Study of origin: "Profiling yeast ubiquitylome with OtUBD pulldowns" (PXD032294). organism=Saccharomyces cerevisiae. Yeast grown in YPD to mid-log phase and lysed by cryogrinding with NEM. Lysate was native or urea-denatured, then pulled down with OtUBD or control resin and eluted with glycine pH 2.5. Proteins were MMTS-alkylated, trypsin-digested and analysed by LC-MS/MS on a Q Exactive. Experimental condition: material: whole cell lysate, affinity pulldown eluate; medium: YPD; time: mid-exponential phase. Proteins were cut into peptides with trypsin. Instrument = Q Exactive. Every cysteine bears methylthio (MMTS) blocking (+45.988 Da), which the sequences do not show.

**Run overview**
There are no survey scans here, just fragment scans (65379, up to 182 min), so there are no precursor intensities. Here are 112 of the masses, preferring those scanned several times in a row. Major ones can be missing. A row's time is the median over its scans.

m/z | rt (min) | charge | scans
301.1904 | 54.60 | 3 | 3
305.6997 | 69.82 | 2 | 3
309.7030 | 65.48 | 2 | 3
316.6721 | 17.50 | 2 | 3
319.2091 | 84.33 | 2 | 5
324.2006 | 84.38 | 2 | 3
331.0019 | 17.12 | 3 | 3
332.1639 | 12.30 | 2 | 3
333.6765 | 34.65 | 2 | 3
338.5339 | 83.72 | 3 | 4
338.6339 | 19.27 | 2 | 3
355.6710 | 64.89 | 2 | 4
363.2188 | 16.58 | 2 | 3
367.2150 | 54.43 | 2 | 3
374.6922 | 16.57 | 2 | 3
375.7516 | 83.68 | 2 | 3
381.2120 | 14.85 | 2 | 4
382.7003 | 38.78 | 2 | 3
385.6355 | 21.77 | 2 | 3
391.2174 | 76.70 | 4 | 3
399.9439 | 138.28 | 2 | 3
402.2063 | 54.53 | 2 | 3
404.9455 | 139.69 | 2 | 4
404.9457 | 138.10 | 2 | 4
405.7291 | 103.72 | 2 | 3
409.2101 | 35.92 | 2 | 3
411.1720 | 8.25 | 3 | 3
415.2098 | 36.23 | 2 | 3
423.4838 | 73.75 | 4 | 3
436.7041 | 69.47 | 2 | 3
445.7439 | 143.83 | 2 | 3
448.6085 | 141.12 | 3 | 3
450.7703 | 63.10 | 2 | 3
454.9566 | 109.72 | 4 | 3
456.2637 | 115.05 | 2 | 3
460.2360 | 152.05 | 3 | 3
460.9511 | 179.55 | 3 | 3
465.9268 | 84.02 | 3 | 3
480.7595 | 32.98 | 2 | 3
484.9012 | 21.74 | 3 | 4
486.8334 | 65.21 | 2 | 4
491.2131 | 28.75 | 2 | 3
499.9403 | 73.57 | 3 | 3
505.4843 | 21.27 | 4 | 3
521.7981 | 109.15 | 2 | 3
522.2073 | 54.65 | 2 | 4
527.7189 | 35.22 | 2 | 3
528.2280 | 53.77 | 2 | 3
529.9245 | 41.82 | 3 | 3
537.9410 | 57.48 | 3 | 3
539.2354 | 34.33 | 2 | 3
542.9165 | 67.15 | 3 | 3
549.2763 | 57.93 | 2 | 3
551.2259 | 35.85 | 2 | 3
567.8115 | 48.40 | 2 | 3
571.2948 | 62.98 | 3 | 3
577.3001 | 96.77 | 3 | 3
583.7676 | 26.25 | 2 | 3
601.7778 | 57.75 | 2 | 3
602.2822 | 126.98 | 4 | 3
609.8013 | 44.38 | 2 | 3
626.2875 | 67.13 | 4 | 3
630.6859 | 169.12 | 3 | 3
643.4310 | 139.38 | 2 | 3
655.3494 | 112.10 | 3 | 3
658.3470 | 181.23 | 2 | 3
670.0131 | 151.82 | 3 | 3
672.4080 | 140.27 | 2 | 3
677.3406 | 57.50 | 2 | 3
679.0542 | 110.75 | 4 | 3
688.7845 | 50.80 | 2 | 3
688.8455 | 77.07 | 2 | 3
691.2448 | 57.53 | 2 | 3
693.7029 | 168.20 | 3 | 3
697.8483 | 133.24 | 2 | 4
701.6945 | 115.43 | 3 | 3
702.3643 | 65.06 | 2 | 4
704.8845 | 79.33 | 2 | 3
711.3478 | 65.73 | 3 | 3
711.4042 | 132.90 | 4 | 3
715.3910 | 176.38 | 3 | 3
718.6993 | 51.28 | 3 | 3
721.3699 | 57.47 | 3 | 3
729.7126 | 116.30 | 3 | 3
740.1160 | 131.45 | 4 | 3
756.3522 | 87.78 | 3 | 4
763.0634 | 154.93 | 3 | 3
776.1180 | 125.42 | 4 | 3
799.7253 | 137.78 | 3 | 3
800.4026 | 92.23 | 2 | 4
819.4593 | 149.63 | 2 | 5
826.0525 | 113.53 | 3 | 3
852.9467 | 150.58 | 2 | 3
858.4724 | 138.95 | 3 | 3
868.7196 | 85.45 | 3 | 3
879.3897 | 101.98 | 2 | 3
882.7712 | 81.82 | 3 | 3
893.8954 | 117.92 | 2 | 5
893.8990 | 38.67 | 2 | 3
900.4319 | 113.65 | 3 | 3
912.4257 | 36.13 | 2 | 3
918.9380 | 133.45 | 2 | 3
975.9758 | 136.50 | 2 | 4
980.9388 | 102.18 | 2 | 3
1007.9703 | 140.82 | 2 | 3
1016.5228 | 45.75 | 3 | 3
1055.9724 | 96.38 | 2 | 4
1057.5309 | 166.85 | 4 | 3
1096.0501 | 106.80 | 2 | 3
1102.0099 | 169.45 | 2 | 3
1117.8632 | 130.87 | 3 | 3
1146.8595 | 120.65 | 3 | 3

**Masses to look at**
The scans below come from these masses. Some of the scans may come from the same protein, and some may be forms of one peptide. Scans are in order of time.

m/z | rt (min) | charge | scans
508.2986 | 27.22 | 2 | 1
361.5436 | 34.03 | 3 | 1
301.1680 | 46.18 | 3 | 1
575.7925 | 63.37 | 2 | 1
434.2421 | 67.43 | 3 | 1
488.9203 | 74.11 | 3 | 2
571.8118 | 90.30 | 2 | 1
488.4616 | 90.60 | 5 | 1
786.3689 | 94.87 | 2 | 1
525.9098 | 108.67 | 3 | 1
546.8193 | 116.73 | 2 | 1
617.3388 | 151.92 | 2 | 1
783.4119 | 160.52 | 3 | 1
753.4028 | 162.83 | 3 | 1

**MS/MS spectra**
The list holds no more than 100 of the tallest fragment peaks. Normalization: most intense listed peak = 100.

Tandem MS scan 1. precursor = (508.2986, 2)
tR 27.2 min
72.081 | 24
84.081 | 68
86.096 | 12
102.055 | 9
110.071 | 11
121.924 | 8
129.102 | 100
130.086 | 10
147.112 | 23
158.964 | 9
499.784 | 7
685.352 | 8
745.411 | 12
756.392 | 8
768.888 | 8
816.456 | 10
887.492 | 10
Interpretation: KAAAGAGSAALK (confidence 99%)
From: DNA-directed RNA polymerase III subunit RPC1 (RPO31, P04051)
Fragment ions: 84.081 -> K-NH3 immonium; 86.096 -> L/I immonium; 129.102 -> y1-H2O; 130.086 -> y1-NH3; 147.112 -> y1; 499.784 -> parent-NH3^2; 685.352 -> b9; 745.411 -> y9; 756.392 -> b10; 816.456 -> y10; 887.492 -> y11

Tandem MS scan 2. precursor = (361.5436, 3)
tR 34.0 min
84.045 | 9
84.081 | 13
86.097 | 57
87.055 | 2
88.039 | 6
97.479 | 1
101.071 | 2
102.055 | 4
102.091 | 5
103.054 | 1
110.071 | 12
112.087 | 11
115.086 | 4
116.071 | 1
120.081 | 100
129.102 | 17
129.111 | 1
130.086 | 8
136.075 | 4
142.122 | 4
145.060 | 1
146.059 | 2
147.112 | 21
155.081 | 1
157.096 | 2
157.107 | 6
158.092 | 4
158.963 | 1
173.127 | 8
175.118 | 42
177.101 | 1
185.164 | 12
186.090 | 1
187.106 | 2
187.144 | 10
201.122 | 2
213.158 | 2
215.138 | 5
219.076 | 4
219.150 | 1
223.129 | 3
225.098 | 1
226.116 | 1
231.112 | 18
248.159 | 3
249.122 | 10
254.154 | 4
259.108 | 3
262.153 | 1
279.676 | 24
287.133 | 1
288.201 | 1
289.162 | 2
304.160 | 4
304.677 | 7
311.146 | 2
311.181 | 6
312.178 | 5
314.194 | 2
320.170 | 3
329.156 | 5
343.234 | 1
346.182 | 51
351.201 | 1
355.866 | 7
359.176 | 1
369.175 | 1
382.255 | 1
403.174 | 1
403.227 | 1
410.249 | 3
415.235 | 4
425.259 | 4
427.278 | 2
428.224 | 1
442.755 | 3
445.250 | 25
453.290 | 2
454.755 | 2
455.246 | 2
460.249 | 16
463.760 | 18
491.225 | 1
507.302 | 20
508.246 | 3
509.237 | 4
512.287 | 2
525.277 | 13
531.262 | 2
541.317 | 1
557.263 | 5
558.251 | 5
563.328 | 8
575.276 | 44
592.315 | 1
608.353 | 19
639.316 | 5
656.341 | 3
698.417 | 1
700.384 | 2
Interpretation: RPGVDNLRR (confidence 99%)
From: DNA-directed RNA polymerase III subunit RPC1 (RPO31, P04051)
Fragment ions: 86.097 -> L/I immonium; 87.055 -> N immonium; 88.039 -> D immonium; 112.087 -> R-NH3 immonium; 157.107 -> y1-H2O; 158.092 -> y1-NH3; 175.118 -> y1; 279.676 -> y4^2; 311.181 -> b3; 314.194 -> y2-NH3; 355.866 -> parent-NH3^3; 369.175 -> int(PGVD); 382.255 -> a4; 410.249 -> b4; 415.235 -> y7^2; 427.278 -> y3-NH3; 454.755 -> b8^2; 455.246 -> y8-NH3^2; 463.760 -> y8^2; 508.246 -> b5-NH3; 525.277 -> b5; 541.317 -> y4-NH3; 639.316 -> b6; 656.341 -> y5-NH3

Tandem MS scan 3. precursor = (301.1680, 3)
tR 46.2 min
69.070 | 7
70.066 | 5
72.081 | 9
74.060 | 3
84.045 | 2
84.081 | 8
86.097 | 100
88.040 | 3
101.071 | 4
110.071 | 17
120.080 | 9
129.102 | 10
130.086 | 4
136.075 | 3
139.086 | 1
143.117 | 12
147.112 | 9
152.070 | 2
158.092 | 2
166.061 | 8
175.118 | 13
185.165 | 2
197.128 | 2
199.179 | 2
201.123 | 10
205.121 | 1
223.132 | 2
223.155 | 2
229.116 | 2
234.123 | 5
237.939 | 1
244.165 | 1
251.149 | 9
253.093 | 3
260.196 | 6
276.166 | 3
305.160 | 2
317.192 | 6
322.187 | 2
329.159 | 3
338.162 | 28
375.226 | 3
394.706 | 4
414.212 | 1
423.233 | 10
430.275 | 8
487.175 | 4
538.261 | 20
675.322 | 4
Interpretation: IIHDTFR (confidence 99%)
From: DNA-directed RNA polymerase III subunit RPC1 (RPO31, P04051)
Fragment ions: 74.060 -> T immonium; 86.097 -> L/I immonium; 88.040 -> D immonium; 110.071 -> H immonium; 120.080 -> F immonium; 158.092 -> y1-NH3; 175.118 -> y1; 199.179 -> a2; 223.155 -> int(IH-CO); 251.149 -> int(IH); 253.093 -> int(HD); 305.160 -> y2-NH3; 322.187 -> y2; 329.159 -> y5-H2O^2; 338.162 -> y5^2; 394.706 -> y6^2; 423.233 -> y3; 538.261 -> y4; 675.322 -> y5

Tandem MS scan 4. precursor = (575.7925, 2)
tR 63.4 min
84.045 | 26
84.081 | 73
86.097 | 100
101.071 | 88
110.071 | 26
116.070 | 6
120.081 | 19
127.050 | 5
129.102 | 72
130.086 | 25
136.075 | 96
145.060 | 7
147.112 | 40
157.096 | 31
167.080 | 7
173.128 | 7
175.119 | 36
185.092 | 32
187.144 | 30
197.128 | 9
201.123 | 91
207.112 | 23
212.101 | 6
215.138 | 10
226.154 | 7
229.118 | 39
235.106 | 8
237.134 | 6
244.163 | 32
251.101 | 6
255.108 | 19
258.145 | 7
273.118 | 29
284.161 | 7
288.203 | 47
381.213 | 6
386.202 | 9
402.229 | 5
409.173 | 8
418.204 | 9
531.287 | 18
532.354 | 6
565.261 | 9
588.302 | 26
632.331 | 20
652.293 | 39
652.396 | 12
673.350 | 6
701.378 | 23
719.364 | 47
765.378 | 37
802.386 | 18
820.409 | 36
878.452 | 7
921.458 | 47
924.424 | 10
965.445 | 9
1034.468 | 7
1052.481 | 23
Interpretation: GSQILSGVM[Oxidation]DK (confidence 99%)
From: DNA-directed RNA polymerase III subunit RPC1 (RPO31, P04051)
Fragment ions: 84.045 -> Q-NH3 immonium; 84.081 -> K-NH3 immonium; 86.097 -> L/I immonium; 101.071 -> Q immonium; 127.050 -> b2-H2O; 129.102 -> y1-H2O; 130.086 -> y1-NH3; 145.060 -> b2; 147.112 -> y1; 255.108 -> b3-H2O; 258.145 -> int(LSG); 273.118 -> b3; 386.202 -> b4; 409.173 -> y3; 565.261 -> y5; 652.293 -> y6; 701.378 -> y7-CH4SO; 765.378 -> y7; 878.452 -> y8

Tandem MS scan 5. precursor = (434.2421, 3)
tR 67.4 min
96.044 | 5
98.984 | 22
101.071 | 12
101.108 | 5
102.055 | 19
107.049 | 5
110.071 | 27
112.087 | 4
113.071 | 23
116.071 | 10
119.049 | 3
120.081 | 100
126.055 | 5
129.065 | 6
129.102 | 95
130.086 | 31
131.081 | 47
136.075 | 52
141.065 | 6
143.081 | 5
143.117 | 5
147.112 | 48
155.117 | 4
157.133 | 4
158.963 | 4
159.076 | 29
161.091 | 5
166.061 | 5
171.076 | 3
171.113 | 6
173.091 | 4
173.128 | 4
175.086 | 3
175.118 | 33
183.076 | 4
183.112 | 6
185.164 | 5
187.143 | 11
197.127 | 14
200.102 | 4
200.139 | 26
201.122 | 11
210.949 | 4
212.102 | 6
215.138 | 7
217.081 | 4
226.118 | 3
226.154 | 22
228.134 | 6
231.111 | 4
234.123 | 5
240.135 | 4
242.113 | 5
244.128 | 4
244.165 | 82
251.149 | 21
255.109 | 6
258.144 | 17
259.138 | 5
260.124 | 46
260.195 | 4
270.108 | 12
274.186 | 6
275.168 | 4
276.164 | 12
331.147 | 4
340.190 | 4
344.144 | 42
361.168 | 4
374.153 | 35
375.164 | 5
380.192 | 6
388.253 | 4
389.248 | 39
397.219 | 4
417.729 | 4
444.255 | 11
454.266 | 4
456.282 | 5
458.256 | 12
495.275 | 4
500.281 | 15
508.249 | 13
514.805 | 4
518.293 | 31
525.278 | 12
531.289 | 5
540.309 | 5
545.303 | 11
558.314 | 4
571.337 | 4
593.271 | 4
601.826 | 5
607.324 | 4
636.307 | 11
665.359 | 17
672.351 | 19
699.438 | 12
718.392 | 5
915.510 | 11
Interpretation: GTNISEKDLVPK (confidence 99%)
From: DNA-directed RNA polymerase III subunit RPC1 (RPO31, P04051)
Fragment ions: 101.108 -> K immonium; 102.055 -> E immonium; 129.102 -> y1-H2O; 130.086 -> y1-NH3; 131.081 -> a2; 141.065 -> b2-H2O; 147.112 -> y1; 159.076 -> b2; 226.154 -> y2-H2O; 244.165 -> y2; 255.109 -> b3-H2O; 456.282 -> int(KDLV); 458.256 -> y8^2; 514.805 -> y9^2; 571.337 -> y5; 699.438 -> y6; 915.510 -> y8

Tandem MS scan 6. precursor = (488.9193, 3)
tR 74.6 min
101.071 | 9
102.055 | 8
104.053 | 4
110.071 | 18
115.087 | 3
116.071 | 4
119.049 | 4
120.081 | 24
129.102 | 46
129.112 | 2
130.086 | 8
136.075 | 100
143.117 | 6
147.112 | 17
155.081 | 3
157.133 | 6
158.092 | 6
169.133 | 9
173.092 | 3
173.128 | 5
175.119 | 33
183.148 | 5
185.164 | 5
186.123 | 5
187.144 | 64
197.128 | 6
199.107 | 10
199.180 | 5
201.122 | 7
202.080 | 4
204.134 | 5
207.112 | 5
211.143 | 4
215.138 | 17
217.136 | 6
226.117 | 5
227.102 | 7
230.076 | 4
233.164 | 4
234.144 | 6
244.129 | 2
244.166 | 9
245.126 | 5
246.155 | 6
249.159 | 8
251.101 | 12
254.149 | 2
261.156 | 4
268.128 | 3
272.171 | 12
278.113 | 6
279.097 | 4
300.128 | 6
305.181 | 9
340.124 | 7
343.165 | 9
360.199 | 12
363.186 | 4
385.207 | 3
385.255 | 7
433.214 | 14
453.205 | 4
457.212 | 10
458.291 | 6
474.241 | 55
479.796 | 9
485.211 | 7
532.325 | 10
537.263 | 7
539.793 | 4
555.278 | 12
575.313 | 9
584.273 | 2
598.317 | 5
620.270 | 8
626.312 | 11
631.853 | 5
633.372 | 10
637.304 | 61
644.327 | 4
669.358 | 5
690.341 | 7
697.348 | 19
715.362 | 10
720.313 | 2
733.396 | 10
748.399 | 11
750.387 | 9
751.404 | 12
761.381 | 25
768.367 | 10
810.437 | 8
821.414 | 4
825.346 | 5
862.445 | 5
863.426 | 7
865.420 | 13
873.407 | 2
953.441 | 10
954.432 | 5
Interpretation: ESDKLAALYNNAR (confidence 99%)
From: GPI ethanolamine phosphate transferase 1 (MCD4, P36051)
Fragment ions: 102.055 -> a1; 129.112 -> R immonium; 136.075 -> Y immonium; 158.092 -> y1-NH3; 175.119 -> y1; 246.155 -> y2; 300.128 -> int(NNA); 360.199 -> y3; 457.212 -> y4-NH3; 474.241 -> y4; 555.278 -> b5-H2O; 626.312 -> b6-H2O; 637.304 -> y5; 644.327 -> b6; 697.348 -> b7-H2O; 715.362 -> b7; 750.387 -> y6; 810.437 -> b8-H2O

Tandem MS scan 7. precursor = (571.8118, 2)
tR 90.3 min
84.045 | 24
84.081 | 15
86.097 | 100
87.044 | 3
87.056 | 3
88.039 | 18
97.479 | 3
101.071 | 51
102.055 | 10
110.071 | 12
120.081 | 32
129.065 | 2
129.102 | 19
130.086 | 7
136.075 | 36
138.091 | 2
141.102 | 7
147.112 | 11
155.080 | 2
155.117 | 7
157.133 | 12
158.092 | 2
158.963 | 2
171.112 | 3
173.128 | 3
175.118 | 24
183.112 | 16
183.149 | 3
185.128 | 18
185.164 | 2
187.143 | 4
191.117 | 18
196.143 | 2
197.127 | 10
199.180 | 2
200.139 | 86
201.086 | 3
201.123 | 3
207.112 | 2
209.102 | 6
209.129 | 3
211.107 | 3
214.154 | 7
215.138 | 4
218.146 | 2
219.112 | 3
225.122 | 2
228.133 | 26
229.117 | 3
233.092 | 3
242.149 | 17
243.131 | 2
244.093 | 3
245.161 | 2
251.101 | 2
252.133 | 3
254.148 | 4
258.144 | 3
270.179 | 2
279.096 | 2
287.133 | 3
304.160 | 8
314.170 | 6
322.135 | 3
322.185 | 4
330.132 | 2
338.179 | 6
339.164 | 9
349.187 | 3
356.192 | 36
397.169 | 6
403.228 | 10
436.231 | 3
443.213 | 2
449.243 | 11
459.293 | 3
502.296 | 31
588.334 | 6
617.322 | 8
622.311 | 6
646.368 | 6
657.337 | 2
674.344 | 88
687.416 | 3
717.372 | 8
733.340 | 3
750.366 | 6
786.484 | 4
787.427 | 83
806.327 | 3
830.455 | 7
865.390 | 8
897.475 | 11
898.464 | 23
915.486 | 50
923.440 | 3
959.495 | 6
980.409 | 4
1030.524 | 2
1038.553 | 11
Interpretation: NLQIGDVVER (confidence 99%)
From: DNA-directed RNA polymerase III subunit RPC1 (RPO31, P04051)
Fragment ions: 84.045 -> E-H2O immonium; 86.097 -> L/I immonium; 87.056 -> a1; 88.039 -> D immonium; 101.071 -> Q immonium; 102.055 -> E immonium; 158.092 -> y1-NH3; 171.112 -> int(IG); 175.118 -> y1; 200.139 -> a2; 201.123 -> int(VE-CO); 211.107 -> b2-NH3; 214.154 -> int(LQ-CO); 228.133 -> b2; 229.117 -> int(VE); 242.149 -> int(LQ); 287.133 -> y2-NH3; 304.160 -> y2; 314.170 -> int(DVV); 338.179 -> b3-H2O; 339.164 -> b3-NH3; 356.192 -> b3; 403.228 -> y3; 443.213 -> int(DVVE); 449.243 -> y8-H2O^2; 502.296 -> y4; 617.322 -> y5; 674.344 -> y6; 787.427 -> y7; 897.475 -> y8-H2O; 898.464 -> y8-NH3; 915.486 -> y8

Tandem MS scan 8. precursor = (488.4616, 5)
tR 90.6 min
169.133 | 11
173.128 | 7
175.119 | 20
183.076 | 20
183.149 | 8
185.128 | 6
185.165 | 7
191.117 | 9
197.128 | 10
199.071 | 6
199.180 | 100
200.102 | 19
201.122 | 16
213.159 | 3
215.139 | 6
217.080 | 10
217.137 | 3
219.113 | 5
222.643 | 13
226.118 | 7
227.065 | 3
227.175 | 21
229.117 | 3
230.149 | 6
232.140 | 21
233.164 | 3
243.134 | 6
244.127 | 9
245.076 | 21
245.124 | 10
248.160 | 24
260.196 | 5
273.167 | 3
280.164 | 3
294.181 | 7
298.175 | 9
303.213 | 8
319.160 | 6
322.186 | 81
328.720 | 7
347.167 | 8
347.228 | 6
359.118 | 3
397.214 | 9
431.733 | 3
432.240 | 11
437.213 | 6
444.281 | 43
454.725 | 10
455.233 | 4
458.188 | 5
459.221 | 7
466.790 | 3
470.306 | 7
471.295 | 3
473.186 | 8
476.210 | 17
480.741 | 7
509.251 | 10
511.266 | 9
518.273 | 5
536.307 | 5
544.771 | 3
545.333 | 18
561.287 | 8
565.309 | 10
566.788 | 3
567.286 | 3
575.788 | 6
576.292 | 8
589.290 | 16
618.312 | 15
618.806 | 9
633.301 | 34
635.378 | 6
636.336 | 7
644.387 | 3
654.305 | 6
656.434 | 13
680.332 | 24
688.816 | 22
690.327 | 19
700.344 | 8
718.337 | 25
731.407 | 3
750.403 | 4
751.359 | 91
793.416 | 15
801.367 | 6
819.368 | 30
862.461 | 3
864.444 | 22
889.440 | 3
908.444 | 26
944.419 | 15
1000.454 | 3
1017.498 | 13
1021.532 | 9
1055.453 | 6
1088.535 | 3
Interpretation: AIDKLQEELHKDASESVTPVTK (confidence 90%)
From: Phosphatidate cytidylyltransferase (CDS1, P38221)
Fragment ions: 185.128 -> b2; 222.643 -> y4^2; 230.149 -> y2-H2O; 248.160 -> y2; 273.167 -> y5^2; 347.228 -> y3; 444.281 -> y4; 455.233 -> b8-H2O^2; 545.333 -> y5; 567.286 -> y11^2; 644.387 -> y6; 889.440 -> b16-NH3^2

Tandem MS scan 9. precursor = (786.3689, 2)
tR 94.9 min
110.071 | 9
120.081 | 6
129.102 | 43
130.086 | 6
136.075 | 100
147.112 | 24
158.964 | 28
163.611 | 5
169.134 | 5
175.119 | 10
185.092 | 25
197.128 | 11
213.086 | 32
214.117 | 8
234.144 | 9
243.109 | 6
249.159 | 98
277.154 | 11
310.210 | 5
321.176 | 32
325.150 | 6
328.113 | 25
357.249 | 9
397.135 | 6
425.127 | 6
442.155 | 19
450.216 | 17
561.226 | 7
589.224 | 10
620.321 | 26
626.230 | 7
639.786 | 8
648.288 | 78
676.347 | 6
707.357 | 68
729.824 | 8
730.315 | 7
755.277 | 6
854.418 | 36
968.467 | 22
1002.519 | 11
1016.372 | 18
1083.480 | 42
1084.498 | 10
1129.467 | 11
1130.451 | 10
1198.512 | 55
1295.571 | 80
Interpretation: IYPDDNFSGLESSK (confidence 90%)
From: Paxillin-like protein 1 (PXL1, P36166)
Fragment ions: 120.081 -> F immonium; 129.102 -> y1-H2O; 130.086 -> y1-NH3; 136.075 -> Y immonium; 147.112 -> y1; 185.092 -> int(PD-CO); 213.086 -> int(PD); 234.144 -> y2; 249.159 -> a2; 277.154 -> b2; 321.176 -> y3; 328.113 -> int(PDD); 442.155 -> int(PDDN); 450.216 -> y4; 589.224 -> int(PDDNF); 620.321 -> y6; 648.288 -> y12^2; 707.357 -> y7; 729.824 -> y13^2; 854.418 -> y8; 968.467 -> y9; 1083.480 -> y10; 1198.512 -> y11; 1295.571 -> y12

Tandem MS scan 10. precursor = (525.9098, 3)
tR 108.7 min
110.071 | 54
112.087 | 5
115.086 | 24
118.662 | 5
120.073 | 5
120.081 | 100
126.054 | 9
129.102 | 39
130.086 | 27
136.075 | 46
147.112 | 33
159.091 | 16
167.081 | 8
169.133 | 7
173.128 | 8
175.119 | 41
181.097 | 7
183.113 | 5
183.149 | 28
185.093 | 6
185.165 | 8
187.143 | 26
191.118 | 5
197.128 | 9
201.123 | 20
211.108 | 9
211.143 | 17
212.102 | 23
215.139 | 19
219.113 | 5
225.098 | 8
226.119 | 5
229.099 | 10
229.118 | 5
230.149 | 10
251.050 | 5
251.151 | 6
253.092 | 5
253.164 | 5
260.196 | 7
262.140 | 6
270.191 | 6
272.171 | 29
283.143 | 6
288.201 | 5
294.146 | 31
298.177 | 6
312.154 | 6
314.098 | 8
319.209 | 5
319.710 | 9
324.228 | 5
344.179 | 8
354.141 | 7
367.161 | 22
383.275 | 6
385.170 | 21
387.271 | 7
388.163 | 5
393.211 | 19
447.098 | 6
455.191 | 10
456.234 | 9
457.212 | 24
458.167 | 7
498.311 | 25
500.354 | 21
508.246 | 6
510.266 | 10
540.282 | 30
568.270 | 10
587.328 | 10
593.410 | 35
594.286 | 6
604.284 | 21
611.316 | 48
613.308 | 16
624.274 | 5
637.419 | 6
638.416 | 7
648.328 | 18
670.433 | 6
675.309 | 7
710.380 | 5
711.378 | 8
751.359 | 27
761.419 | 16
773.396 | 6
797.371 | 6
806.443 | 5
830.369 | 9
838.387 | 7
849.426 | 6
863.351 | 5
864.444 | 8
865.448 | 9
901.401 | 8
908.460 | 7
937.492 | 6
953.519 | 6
Interpretation: TTDHLFDAAFYM[Oxidation]K (confidence 99%)
From: DNA-directed RNA polymerase III subunit RPC1 (RPO31, P04051)
Fragment ions: 110.071 -> H immonium; 120.081 -> F immonium; 129.102 -> y1-H2O; 130.086 -> y1-NH3; 136.075 -> Y immonium; 147.112 -> y1; 185.093 -> b2-H2O; 230.149 -> y2-CH4SO; 294.146 -> y2; 354.141 -> int(TDH); 393.211 -> y3-CH4SO; 455.191 -> b4; 457.212 -> y3; 540.282 -> y4-CH4SO; 568.270 -> b5; 604.284 -> y4; 675.309 -> y5; 830.369 -> b7; 901.401 -> b8
Apparently also in the isolation window: KGYSSIDIVTTSFR/3 at m/z 525.28, with 175.119 -> y1; 510.266 -> y4; 611.316 -> y5; 710.380 -> y6; 751.359 -> b7; 864.444 -> b8

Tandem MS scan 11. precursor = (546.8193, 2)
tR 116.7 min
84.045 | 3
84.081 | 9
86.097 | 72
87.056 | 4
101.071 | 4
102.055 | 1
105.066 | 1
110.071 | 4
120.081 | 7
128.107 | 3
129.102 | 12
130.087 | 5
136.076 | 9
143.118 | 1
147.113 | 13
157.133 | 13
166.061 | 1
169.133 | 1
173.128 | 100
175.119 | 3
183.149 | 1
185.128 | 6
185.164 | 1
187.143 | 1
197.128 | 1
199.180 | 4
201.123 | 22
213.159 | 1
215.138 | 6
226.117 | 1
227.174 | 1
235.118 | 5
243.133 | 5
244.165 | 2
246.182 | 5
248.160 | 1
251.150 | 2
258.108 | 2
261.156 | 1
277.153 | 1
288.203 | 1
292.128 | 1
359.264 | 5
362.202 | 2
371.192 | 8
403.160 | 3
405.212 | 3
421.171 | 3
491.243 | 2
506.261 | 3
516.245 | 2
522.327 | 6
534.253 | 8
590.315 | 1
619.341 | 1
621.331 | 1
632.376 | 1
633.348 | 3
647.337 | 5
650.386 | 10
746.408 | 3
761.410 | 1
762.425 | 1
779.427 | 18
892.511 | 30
Interpretation: SILEQYLVK (confidence 99%)
From: GPI ethanolamine phosphate transferase 1 (MCD4, P36051)
Fragment ions: 84.045 -> E-H2O immonium; 84.081 -> K-NH3 immonium; 86.097 -> L/I immonium; 101.071 -> Q immonium; 102.055 -> E immonium; 129.102 -> y1-H2O; 130.087 -> y1-NH3; 136.076 -> Y immonium; 147.113 -> y1; 173.128 -> a2; 185.164 -> int(LV-CO); 199.180 -> int(IL-CO); 201.123 -> b2; 213.159 -> int(LV); 215.138 -> int(LE-CO); 227.174 -> int(IL); 243.133 -> int(LE); 246.182 -> y2; 258.108 -> int(EQ); 277.153 -> int(YL); 292.128 -> int(QY); 359.264 -> y3; 371.192 -> int(LEQ); 403.160 -> int(EQY-H2O); 405.212 -> int(QYL); 421.171 -> int(EQY); 522.327 -> y4; 534.253 -> int(LEQY); 650.386 -> y5; 761.410 -> y6-H2O; 779.427 -> y6; 892.511 -> y7

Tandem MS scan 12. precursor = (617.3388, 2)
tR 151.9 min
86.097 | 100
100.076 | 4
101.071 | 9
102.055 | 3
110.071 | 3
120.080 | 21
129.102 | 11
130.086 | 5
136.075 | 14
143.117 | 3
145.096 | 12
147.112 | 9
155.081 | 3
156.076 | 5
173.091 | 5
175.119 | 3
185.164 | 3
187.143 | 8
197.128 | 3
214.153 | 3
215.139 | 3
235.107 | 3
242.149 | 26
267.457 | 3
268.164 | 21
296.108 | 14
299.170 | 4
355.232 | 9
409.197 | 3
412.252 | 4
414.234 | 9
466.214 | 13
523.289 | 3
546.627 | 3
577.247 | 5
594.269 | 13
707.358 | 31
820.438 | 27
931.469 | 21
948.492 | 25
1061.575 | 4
Interpretation: ATIQILQGICK (confidence 99%)
From: DNA-directed RNA polymerase III subunit RPC1 (RPO31, P04051)
Fragment ions: 86.097 -> L/I immonium; 101.071 -> Q immonium; 129.102 -> y1-H2O; 130.086 -> y1-NH3; 145.096 -> a2; 147.112 -> y1; 155.081 -> b2-H2O; 173.091 -> b2; 187.143 -> int(TI-CO); 197.128 -> int(TI-H2O); 214.153 -> int(IQ-CO); 215.139 -> int(TI); 242.149 -> int(IQ); 268.164 -> b3-H2O; 296.108 -> y2; 299.170 -> int(LQG); 355.232 -> int(IQI); 409.197 -> y3; 412.252 -> int(ILQG); 414.234 -> b4; 466.214 -> y4; 577.247 -> y5-NH3; 594.269 -> y5; 707.358 -> y6; 820.438 -> y7; 931.469 -> y8-NH3; 948.492 -> y8; 1061.575 -> y9

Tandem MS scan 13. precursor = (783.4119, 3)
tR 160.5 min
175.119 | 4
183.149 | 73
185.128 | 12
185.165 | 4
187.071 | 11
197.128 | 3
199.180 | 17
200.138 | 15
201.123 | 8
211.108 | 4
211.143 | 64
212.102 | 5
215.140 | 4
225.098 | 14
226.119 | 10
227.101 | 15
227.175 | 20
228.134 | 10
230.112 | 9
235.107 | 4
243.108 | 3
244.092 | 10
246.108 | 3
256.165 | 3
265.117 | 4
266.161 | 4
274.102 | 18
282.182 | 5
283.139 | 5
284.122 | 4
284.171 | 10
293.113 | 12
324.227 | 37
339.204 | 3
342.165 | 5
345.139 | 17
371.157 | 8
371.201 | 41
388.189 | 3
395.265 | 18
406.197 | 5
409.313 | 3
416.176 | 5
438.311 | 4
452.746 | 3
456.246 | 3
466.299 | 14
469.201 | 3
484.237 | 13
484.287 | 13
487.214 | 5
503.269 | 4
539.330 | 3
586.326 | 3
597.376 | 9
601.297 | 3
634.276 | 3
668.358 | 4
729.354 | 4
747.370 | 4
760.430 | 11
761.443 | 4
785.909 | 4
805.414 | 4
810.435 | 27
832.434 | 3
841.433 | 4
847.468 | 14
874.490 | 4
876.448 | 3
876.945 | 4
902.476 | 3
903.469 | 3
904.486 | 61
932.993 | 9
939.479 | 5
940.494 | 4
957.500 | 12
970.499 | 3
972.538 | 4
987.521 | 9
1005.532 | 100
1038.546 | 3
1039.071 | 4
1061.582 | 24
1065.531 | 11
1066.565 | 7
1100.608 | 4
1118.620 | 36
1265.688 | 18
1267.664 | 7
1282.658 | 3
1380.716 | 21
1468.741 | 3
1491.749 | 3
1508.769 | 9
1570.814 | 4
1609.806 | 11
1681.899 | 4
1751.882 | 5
Interpretation: SGEPIIAATQDFITGSYLISHK (confidence 99%)
From: DNA-directed RNA polymerase III subunit RPC1 (RPO31, P04051)
Fragment ions: 183.149 -> int(PI-CO); 185.128 -> int(IA); 187.071 -> int(GE); 197.128 -> int(IT-H2O); 199.180 -> int(II-CO); 201.123 -> int(IS); 211.143 -> int(PI); 212.102 -> int(TQ-H2O); 215.140 -> int(IT); 225.098 -> int(SH); 227.101 -> int(EP); 227.175 -> int(II); 230.112 -> int(TQ); 244.092 -> int(QD); 246.108 -> a3; 256.165 -> int(IAA); 266.161 -> y2-H2O; 274.102 -> b3; 284.122 -> int(GEP); 284.171 -> y2; 324.227 -> int(PII); 345.139 -> int(TQD); 371.157 -> b4; 371.201 -> y3; 395.265 -> int(PIIA); 416.176 -> int(ATQD); 452.746 -> y8^2; 456.246 -> a5; 466.299 -> int(PIIAA); 484.237 -> b5; 484.287 -> y4; 503.269 -> y9^2; 597.376 -> y5; 668.358 -> b7; 760.430 -> y6; 805.414 -> y14^2; 847.468 -> y7; 876.448 -> y16^2; 876.945 -> y16^2 M+1; 904.486 -> y8; 932.993 -> y17^2; 987.521 -> y9-H2O; 1005.532 -> y9; 1065.531 -> b11-H2O; 1100.608 -> y10-H2O; 1118.620 -> y10; 1265.688 -> y11; 1380.716 -> y12; 1491.749 -> y13-NH3; 1508.769 -> y13; 1609.806 -> y14

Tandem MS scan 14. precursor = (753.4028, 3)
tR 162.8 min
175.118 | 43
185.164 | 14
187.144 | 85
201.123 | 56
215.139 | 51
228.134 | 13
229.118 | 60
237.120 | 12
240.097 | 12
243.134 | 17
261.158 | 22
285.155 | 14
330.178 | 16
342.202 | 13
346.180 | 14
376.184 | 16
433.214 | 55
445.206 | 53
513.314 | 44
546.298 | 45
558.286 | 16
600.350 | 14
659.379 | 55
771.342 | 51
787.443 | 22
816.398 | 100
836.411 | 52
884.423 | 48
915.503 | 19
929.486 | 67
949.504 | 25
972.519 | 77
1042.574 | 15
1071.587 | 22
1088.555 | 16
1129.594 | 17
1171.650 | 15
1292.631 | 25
Interpretation: GSTLNVSQMVAVVGQQIISGNR (confidence 90%)
From: DNA-directed RNA polymerase III subunit RPC1 (RPO31, P04051)
Fragment ions: 175.118 -> y1; 285.155 -> int(VGQ); 346.180 -> y3; 433.214 -> y4; 546.298 -> y5; 659.379 -> y6; 787.443 -> y7; 915.503 -> y8; 972.519 -> y9; 1071.587 -> y10; 1088.555 -> b11; 1129.594 -> parent^2

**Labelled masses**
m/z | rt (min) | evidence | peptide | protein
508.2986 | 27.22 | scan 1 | KAAAGAGSAALK | RPO31
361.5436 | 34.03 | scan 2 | RPGVDNLRR | RPO31
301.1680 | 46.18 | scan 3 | IIHDTFR | RPO31
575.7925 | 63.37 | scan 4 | GSQILSGVM[Oxidation]DK | RPO31
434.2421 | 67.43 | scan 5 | GTNISEKDLVPK | RPO31
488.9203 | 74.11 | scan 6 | ESDKLAALYNNAR | MCD4
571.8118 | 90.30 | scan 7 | NLQIGDVVER | RPO31
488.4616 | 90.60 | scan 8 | AIDKLQEELHKDASESVTPVTK | CDS1
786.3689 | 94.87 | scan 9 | IYPDDNFSGLESSK | PXL1
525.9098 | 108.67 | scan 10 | TTDHLFDAAFYM[Oxidation]K | RPO31
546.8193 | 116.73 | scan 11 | SILEQYLVK | MCD4
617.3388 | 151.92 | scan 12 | ATIQILQGICK | RPO31
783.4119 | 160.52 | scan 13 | SGEPIIAATQDFITGSYLISHK | RPO31
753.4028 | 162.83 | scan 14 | GSTLNVSQMVAVVGQQIISGNR | RPO31

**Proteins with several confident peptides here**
- Scans 1, 2, 3, 4, 5, 7, 10, 12, 13 and 14: 10 peptides of DNA-directed RNA polymerase III subunit RPC1 (RPO31, P04051). These scans cover residues 98-108, 129-137, 166-184, 455-464, 546-567, 656-666, 801-822, 1392-1404 and 1433-1444 of its 1460 residues.
- Scans 6 and 11: 2 peptides of GPI ethanolamine phosphate transferase 1 (MCD4, P36051). These scans cover residues 361-382 of its 919 residues.